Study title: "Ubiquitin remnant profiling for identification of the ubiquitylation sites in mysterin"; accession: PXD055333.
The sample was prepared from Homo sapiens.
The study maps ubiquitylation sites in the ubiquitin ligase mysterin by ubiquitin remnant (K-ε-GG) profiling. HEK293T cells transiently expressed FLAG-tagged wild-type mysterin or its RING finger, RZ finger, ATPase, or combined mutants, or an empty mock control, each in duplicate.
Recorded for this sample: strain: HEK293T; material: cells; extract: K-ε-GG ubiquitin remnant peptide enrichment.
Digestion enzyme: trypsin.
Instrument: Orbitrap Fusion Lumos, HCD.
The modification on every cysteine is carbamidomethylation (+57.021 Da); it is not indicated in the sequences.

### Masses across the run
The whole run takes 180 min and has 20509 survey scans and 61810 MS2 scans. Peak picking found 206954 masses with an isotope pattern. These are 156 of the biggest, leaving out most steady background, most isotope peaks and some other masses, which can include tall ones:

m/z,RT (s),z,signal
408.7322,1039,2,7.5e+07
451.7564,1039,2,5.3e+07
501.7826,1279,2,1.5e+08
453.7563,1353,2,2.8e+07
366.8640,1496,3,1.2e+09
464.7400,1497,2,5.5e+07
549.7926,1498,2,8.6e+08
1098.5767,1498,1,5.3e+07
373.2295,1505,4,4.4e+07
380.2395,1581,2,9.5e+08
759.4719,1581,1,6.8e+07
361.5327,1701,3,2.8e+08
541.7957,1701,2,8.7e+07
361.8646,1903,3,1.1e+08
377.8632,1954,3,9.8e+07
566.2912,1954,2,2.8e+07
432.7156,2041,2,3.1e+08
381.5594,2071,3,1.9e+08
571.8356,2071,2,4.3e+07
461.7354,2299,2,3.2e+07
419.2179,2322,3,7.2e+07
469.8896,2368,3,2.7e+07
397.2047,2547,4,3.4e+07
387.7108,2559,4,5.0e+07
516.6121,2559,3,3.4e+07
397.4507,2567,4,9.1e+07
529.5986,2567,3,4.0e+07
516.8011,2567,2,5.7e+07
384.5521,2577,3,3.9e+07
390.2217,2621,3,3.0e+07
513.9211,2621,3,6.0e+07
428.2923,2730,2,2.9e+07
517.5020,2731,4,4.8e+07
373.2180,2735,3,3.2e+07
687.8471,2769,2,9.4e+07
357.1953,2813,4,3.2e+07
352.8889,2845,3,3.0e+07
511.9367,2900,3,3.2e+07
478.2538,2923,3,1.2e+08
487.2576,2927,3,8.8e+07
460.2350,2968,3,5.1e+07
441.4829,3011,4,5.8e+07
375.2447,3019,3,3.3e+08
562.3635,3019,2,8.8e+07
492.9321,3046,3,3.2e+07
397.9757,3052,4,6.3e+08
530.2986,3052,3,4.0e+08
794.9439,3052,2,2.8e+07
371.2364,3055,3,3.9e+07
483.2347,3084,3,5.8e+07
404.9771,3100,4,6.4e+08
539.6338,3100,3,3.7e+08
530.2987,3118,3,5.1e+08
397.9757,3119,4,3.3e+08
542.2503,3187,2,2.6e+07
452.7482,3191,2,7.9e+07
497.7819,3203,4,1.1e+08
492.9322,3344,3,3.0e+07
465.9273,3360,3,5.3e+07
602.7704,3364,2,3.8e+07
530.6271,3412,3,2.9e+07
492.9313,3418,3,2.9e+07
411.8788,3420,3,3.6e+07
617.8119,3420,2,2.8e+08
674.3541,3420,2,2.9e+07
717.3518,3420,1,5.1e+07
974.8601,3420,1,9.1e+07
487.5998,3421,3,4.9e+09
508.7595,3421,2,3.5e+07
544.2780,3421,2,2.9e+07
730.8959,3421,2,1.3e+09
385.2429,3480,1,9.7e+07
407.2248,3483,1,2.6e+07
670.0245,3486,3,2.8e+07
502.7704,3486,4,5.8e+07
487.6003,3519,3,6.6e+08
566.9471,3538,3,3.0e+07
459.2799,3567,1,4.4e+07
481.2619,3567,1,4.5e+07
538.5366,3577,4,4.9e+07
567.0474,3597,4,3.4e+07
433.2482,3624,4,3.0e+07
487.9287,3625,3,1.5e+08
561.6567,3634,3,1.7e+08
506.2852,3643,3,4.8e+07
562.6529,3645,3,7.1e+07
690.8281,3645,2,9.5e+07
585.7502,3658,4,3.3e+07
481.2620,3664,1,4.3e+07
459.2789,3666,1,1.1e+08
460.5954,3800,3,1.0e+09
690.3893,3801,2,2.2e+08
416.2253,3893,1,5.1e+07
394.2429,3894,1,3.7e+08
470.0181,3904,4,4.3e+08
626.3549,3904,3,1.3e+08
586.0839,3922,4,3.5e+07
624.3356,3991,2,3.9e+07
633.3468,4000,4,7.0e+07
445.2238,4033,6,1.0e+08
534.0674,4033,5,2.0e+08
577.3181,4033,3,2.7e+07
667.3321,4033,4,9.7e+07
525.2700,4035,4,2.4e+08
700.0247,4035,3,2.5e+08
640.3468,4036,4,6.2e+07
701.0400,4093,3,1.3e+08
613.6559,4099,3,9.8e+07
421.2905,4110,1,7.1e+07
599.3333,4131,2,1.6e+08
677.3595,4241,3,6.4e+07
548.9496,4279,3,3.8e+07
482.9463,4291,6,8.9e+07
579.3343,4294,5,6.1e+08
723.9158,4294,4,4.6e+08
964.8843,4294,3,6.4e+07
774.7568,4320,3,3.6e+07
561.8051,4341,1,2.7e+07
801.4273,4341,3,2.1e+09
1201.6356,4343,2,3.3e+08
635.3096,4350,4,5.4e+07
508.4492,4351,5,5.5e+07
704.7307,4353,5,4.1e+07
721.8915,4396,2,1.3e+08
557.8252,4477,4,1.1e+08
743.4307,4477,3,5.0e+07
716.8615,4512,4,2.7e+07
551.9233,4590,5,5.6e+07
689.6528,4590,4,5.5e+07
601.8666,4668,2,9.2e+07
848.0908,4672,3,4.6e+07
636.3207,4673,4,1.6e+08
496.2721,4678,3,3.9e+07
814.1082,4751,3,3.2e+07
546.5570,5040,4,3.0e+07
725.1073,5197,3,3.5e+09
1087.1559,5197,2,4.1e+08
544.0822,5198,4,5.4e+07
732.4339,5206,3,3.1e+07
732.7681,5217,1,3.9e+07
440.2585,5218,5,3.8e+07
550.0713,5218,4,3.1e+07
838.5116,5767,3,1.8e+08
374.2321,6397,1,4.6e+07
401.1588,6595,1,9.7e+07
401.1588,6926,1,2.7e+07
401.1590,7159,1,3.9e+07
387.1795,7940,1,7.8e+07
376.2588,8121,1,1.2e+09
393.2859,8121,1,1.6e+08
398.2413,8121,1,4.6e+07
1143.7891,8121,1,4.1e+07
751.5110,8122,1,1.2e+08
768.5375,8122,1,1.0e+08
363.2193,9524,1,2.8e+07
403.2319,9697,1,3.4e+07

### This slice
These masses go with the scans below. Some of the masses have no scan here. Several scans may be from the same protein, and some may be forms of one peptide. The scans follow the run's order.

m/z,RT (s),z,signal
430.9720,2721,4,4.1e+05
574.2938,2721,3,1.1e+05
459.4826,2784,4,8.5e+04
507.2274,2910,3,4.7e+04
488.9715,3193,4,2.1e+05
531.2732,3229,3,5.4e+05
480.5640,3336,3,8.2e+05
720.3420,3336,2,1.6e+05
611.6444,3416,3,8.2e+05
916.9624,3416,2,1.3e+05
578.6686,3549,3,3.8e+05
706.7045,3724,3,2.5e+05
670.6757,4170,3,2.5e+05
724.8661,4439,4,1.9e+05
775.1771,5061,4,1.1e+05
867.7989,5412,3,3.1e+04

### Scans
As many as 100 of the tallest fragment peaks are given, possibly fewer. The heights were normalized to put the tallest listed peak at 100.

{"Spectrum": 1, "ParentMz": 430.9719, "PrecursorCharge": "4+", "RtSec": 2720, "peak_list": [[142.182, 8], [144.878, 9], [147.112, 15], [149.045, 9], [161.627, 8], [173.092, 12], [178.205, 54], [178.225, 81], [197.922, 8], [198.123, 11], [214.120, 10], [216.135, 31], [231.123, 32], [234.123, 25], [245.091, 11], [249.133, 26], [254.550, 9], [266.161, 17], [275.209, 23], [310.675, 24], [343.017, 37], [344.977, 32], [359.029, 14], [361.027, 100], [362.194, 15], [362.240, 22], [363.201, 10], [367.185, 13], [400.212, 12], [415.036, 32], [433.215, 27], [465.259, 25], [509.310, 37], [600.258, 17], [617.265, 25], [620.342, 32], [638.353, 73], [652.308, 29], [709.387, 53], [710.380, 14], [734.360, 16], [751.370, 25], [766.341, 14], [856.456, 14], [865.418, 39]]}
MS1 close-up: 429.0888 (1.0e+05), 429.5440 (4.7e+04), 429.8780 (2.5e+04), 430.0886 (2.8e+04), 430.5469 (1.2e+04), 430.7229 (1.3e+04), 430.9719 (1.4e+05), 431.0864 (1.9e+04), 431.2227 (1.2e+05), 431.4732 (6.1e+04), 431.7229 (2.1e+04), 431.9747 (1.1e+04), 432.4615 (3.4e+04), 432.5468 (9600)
Fragment ions:
ion	m/z
y1 +K	147.11
y2 +K	275.21
y3 +S	362.24
y4 +F	509.31
y5 +E	638.35
y6 +A	709.39
y7 +F	856.46
b2 +KH	266.16
b6	652.31
b7 +V	751.37
b8 +N	865.42
b8^2	433.22
y5-H2O	620.34
y5-H2O^2	310.68
b2-NH3	249.13
b7-NH3	734.36
b7-H2O^2	367.19
SK-H2O internal	198.12
VN internal	214.12
SK internal	216.14
FSK internal	363.20
First choice: KHPDSSVNFAEFSKK, probability 0.99

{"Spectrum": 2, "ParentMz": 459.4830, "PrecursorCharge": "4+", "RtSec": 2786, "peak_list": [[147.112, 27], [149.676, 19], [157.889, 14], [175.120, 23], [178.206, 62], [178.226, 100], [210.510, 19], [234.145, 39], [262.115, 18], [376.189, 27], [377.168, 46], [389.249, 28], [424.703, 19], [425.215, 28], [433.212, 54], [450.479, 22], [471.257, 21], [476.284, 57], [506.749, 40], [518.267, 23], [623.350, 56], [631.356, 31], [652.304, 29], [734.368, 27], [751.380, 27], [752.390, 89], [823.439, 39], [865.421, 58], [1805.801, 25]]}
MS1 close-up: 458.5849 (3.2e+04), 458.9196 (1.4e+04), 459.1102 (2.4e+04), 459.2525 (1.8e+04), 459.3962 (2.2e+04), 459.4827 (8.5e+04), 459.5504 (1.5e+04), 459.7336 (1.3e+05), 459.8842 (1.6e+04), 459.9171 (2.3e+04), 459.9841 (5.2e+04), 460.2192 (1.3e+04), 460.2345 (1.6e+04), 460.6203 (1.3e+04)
Compared with scan 1, this peptide measures about 114.04 Da heavier. The peaks in common include scan 1's b6, b7, b8, b8^2 and y1. Moved by the same mass: that scan's y2 to 389.25, y3 to 476.28, y4 to 623.35, y5 to 752.39, y6 to 823.44.
Fragment ions:
ion	m/z
y1 +K	147.11
y2 +K[GG]	389.25
y3 +S	476.28
y4 +F	623.35
y5 +E	752.39
y6 +A	823.44
b6	652.30
b7 +V	751.38
b7^2	376.19
b8 +N	865.42
b8^2	433.21
b9^2 +F	506.75
b8-NH3^2	424.70
First choice: KHPDSSVNFAEFSK[GG]K, probability 0.99

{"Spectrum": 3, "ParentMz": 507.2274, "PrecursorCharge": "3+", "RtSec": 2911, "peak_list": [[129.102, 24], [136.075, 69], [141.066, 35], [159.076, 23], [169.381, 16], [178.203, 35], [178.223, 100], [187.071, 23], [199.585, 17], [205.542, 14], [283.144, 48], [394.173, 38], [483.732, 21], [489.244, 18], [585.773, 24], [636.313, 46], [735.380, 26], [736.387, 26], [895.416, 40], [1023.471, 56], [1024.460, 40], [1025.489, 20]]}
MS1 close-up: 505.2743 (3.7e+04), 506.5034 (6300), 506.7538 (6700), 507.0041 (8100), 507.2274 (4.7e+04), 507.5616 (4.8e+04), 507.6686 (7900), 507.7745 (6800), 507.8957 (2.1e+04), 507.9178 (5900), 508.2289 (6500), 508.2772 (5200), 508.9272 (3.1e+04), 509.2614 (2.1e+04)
Fragment ions:
ion	m/z
y3 +CSK	394.17
y4 +K[GG]	636.31
y5 +V	735.38
y6 +C	895.42
y7^2 +A	483.73
y8 +G	1023.47
y9^2 +F	585.77
b2 +AD	187.07
y1-H2O	129.10
a2	159.08
Y immonium	136.08
First choice: ADYFGACVK[GG]CSK, probability 0.99

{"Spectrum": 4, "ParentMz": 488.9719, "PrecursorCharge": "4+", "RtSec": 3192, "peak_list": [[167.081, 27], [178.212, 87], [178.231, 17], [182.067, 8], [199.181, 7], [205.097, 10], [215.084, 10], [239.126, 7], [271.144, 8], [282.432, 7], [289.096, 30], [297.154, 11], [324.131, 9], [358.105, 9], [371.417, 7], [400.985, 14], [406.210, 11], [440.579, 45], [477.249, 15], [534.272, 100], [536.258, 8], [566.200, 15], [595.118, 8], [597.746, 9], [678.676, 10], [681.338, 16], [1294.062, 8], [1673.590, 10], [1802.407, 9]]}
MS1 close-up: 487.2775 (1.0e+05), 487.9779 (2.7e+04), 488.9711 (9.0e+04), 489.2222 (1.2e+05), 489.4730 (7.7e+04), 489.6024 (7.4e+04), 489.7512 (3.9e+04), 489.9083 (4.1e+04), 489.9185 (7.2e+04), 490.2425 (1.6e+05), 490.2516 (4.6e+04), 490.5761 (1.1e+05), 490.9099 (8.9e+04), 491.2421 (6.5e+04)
Fragment ions:
ion	m/z
y3 +CVK	406.21
y4 +A	477.25
y4^2	239.13
y5 +G	534.27
y6 +F	681.34
b3-H2O	358.11
b5-H2O	566.20
GAC internal	289.10
DAH internal	324.13
First choice: EMDAHPK[GG]ADYFGACVK, probability 0.90

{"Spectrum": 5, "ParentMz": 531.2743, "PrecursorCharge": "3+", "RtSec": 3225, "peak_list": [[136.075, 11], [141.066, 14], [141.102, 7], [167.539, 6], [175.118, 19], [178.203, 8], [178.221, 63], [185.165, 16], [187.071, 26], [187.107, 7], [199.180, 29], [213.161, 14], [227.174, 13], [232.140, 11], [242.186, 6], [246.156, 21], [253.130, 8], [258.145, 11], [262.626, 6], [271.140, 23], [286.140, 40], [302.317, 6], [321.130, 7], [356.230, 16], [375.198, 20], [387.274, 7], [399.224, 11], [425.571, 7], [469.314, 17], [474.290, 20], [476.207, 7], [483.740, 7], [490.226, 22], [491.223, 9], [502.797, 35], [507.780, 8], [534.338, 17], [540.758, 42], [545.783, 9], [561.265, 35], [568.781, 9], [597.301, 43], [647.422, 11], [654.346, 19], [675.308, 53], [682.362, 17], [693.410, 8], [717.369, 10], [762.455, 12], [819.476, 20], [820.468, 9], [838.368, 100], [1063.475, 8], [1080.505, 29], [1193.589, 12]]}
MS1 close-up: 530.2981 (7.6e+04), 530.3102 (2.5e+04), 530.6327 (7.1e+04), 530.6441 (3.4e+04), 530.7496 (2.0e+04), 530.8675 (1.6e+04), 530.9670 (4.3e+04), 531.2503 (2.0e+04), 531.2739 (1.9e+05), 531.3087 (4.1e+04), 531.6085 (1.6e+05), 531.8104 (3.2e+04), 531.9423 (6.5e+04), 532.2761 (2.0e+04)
Fragment ions:
ion	m/z
y1 +R	175.12
y2 +A	246.16
y3 +E	375.20
y4 +D	490.23
y5 +A	561.27
y6 +N	675.31
y7 +Y	838.37
y8 +K[GG]	1080.51
y8^2	540.76
y9 +L	1193.59
y9^2	597.30
b2 +AD	187.07
b3 +V	286.14
b4 +I	399.22
y8-NH3	1063.48
a3	258.15
VI-CO internal	185.17
IL-CO internal	199.18
VI internal	213.16
IL internal	227.17
LK[GG] internal	356.23
ILK[GG] internal	469.31
Y immonium	136.08
First choice: ADVILK[GG]YNADEAR, probability 0.99

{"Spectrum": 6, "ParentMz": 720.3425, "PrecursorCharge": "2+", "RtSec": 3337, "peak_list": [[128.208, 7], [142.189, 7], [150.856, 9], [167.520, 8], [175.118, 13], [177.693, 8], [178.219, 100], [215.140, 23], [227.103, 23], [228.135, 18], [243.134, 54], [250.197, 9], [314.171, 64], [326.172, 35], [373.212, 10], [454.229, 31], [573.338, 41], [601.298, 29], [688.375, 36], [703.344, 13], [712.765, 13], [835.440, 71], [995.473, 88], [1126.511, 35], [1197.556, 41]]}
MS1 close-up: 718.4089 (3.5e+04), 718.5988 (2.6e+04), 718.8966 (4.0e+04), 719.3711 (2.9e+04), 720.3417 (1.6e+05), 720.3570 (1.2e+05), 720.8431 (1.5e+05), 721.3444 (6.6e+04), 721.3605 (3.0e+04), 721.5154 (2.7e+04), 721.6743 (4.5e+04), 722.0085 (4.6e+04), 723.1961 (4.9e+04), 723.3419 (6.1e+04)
Fragment ions:
ion	m/z
y1 +R	175.12
y4 +GVK[GG]	573.34
y5 +D	688.38
y6 +F	835.44
y7 +C	995.47
y8 +M	1126.51
y9 +A	1197.56
b2 +LE	243.13
b3 +A	314.17
a2	215.14
First choice: LEAMCFDGVK[GG]R, probability 0.99

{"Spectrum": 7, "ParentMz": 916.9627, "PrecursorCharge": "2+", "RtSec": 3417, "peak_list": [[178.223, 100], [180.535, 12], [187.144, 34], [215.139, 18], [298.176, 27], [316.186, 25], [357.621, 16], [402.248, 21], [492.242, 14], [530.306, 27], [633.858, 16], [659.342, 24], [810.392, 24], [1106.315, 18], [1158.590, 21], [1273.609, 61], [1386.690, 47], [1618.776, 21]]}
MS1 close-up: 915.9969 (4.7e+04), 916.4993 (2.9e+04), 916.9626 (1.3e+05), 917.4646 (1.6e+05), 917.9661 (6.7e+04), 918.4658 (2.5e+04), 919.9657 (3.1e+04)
Fragment ions:
ion	m/z
y3 +LNR	402.25
y4 +Q	530.31
y5 +E	659.34
y8 +EQK[GG]	1158.59
y9 +D	1273.61
y10 +L	1386.69
y12 +TM	1618.78
b2 +TI	215.14
b3 +T	316.19
b3-H2O	298.18
a2	187.14
First choice: TITMLDEQK[GG]EQLNR, probability 0.99

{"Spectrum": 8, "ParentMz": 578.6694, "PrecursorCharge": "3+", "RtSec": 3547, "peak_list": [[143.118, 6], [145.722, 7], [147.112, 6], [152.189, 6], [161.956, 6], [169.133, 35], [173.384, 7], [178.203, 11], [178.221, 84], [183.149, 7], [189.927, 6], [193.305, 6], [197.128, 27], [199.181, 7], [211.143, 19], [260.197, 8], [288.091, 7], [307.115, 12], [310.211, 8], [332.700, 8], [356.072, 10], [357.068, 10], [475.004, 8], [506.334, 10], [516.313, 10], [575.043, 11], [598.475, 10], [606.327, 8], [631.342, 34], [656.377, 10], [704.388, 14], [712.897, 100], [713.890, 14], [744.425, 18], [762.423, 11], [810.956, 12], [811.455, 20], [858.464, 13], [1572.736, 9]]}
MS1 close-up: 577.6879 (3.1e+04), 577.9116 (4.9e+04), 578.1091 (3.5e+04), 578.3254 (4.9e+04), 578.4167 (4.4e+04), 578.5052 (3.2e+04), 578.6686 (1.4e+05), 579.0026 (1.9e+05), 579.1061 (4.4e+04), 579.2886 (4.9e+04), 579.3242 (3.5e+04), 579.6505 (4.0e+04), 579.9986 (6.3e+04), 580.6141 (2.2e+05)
Fragment ions:
ion	m/z
y1 +K	147.11
y2 +I	260.20
y4 +QQ	516.31
y5 +D	631.34
y6 +I	744.43
y7 +N	858.46
y11^2	712.90
y12^2 +V	762.42
y13^2 +P	810.96
b2 +IP	211.14
b3 +V	310.21
b5 +PV	506.33
y9-NH3^2	606.33
y11-NH3^2	704.39
a2	183.15
PV-CO internal	169.13
PV internal	197.13
y13^2 13C	811.46
First choice: IPVPVQK[GG]NIDQQIK, probability 0.99

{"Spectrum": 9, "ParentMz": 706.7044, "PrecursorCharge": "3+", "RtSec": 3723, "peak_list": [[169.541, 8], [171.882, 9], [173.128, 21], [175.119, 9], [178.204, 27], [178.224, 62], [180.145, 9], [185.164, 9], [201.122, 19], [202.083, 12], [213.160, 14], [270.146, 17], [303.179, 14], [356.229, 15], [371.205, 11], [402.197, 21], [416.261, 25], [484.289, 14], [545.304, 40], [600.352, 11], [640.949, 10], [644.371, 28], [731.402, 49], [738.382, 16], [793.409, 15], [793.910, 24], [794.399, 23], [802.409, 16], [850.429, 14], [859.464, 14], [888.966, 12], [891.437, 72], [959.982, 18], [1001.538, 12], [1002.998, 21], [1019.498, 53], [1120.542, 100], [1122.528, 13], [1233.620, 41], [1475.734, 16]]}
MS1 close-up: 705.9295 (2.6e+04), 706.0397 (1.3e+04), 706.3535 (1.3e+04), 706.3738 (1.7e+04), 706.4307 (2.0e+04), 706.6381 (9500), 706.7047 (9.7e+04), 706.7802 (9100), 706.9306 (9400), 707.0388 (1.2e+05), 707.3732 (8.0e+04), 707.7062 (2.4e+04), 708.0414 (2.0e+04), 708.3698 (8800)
Fragment ions:
ion	m/z
y1 +R	175.12
y2 +Q	303.18
y3 +I	416.26
y4 +E	545.30
y5 +V	644.37
y6 +S	731.40
y7 +C	891.44
y8 +Q	1019.50
y9 +T	1120.54
y10 +I	1233.62
y11^2 +K[GG]	738.38
y12^2 +Q	802.41
y16^2	1003.00
b2 +IS	201.12
b4 +SN	402.20
y12-H2O^2	793.41
y12-NH3^2	793.91
b3-H2O	270.15
a2	173.13
SN internal	202.08
K[GG]I internal	356.23
QK[GG] internal	371.21
IQK[GG] internal	484.29
First choice: ISSNIQK[GG]ITQCSVEIQR, probability 0.99

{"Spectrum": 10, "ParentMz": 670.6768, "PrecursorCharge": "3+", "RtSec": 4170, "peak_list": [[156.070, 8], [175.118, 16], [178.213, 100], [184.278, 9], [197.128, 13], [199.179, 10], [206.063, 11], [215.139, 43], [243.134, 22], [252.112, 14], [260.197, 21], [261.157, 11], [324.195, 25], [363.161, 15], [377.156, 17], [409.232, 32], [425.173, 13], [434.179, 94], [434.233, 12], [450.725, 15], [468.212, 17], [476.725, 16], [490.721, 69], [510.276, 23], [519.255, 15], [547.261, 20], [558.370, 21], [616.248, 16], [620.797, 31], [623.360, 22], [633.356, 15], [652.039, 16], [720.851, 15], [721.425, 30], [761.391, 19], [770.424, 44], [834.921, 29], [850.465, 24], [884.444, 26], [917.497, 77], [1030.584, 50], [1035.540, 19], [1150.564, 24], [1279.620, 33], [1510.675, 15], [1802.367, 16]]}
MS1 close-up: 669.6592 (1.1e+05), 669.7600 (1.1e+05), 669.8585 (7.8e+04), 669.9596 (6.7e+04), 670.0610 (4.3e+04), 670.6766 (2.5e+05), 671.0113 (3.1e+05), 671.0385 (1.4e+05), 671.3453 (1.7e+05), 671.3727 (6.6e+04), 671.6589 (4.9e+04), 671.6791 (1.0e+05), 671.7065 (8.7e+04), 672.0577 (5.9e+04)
Fragment ions:
ion	m/z
y2 +IK	260.20
y5 +AQV	558.37
y6 +Y	721.43
y7 +E	850.47
y9 +GQ	1035.54
y10 +D	1150.56
y11 +E	1279.62
y12^2 +K[GG]	761.39
y13^2 +F	834.92
y14^2 +V	884.44
b2 +EL	243.13
b3-H2O	324.20
a2	215.14
FK[GG]E internal	519.26
First choice: ELVFK[GG]EDGQEYAQVIK, probability 0.99

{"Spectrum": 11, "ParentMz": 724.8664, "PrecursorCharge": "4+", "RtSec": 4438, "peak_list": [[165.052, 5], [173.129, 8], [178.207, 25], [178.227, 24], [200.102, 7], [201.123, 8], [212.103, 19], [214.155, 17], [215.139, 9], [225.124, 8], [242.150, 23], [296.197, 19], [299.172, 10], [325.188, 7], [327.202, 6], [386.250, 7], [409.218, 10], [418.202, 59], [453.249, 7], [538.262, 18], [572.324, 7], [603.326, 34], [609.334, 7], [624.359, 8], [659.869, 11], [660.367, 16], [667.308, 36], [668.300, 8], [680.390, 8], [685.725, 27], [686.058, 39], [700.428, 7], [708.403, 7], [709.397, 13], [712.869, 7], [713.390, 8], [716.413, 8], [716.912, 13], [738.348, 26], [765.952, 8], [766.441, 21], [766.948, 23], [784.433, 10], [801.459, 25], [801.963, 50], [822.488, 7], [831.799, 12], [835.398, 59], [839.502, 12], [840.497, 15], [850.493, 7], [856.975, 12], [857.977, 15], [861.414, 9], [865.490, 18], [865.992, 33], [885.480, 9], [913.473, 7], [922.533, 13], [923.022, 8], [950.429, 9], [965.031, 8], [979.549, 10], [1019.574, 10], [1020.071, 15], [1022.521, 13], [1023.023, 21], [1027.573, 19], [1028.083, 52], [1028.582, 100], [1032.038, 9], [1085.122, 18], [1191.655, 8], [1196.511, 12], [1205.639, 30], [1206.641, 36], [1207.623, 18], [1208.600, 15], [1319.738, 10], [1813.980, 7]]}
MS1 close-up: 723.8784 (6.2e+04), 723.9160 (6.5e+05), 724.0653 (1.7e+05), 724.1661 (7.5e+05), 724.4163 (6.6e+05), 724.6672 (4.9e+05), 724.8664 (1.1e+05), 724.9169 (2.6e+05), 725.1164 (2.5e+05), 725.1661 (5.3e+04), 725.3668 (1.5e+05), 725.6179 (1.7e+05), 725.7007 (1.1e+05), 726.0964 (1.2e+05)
Fragment ions:
ion	m/z
y3 +YAR	409.22
y4 +E	538.26
y5 +E	667.31
y6 +A	738.35
y7 +P	835.40
y7^2	418.20
y8 +D	950.43
b2 +QI	242.15
b13^2	766.44
b2-NH3	225.12
b17-H2O^2	965.03
b18-H2O^2	1022.52
b18-NH3^2	1023.02
a2	214.16
b13^2 13C	766.95
First choice: QIVLAK[GG]VDQALHTQTDADPAEEYAR, probability 0.90

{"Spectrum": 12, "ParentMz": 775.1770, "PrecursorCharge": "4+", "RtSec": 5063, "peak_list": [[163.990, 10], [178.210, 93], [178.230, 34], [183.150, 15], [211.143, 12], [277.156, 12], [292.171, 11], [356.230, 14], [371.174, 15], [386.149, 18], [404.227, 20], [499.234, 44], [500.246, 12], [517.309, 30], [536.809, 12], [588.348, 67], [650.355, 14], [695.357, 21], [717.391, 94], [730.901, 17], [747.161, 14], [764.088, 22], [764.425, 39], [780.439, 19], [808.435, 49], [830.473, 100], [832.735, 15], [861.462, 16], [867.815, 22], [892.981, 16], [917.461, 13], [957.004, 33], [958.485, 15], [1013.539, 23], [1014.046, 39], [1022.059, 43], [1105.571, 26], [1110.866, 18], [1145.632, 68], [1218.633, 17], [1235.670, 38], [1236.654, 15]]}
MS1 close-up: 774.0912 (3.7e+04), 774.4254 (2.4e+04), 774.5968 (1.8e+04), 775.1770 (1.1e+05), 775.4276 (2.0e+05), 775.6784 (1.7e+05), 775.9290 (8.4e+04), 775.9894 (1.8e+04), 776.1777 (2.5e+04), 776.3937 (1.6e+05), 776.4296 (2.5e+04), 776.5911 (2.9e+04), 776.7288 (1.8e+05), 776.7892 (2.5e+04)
Fragment ions:
ion	m/z
y3 +TQR	404.23
y4 +L	517.31
y5 +A	588.35
y6 +E	717.39
y7 +L	830.47
y8^2 +K[GG]	536.81
y20^2	1145.63
y20^3	764.09
b2 +LP	211.14
b3 +C	371.17
b4 +Q	499.23
b7 +PLV	808.44
b18^2	957.00
b19^2 +L	1013.54
a2	183.15
a7	780.44
LK[GG] internal	356.23
PCQ internal	386.15
PCQPLV internal	695.36
y20^3 13C	764.43
b19^2 13C	1014.05
First choice: LPCQPLVPGPELRPSAAELK[GG]LEALTQR, probability 0.90

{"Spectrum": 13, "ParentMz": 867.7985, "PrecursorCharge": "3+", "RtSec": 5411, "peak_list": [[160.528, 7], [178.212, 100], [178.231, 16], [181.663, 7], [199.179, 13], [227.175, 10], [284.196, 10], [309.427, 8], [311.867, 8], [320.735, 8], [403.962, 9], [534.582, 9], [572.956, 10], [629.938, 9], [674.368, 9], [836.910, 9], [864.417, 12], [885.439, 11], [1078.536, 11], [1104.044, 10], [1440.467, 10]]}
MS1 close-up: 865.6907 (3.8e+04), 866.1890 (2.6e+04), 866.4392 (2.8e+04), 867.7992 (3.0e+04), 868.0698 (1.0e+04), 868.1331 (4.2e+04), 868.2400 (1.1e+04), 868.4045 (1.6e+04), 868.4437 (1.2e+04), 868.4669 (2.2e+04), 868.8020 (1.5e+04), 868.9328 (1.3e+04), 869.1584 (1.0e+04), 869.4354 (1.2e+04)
Fragment ions:
ion	m/z
y7	864.42
y9 +TI	1078.54
b2 +IL	227.18
b3 +G	284.20
a2	199.18
First choice: ILGLAIESQDAGIK[GG]TITMLDEQK, probability 0.60

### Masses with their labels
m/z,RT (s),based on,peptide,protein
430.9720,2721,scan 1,KHPDSSVNFAEFSKK,HMGB2
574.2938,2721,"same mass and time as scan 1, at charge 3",KHPDSSVNFAEFSKK,HMGB2
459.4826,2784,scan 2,KHPDSSVNFAEFSK[GG]K,HMGB2
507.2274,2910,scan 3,ADYFGACVK[GG]CSK,LIMD1
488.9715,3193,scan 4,EMDAHPK[GG]ADYFGACVK,LIMD1
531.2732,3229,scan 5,ADVILK[GG]YNADEAR,EIF1AX (or a close relative)
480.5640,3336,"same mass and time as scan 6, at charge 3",LEAMCFDGVK[GG]R,EIF1AX
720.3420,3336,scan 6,LEAMCFDGVK[GG]R,EIF1AX
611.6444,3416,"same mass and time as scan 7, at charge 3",TITMLDEQK[GG]EQLNR,SNAP23
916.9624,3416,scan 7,TITMLDEQK[GG]EQLNR,SNAP23
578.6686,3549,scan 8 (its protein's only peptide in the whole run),IPVPVQK[GG]NIDQQIK,PRPF38B (rests on one peptide)
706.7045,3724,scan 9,ISSNIQK[GG]ITQCSVEIQR,STX7
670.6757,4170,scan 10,ELVFK[GG]EDGQEYAQVIK,EIF1AX (or a close relative)
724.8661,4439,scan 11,QIVLAK[GG]VDQALHTQTDADPAEEYAR,THOP1
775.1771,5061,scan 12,LPCQPLVPGPELRPSAAELK[GG]LEALTQR,LIMD1
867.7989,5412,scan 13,ILGLAIESQDAGIK[GG]TITMLDEQK (uncertain),"SNAP23, if the peptide is right"

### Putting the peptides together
- Scans 3, 4 and 12: 3 peptides of LIM domain-containing protein 1 (LIMD1, Q9UGP4). These scans cover residues 429-455 and 459-477 of its 676 residues.
- Scans 5, 6 and 10: 3 peptides of Eukaryotic translation initiation factor 1A, X-chromosomal (EIF1AX, P47813). These scans cover residues 25-40, 47-57 and 89-101 of its 144 residues. 2 of the peptides could also come from a close relative.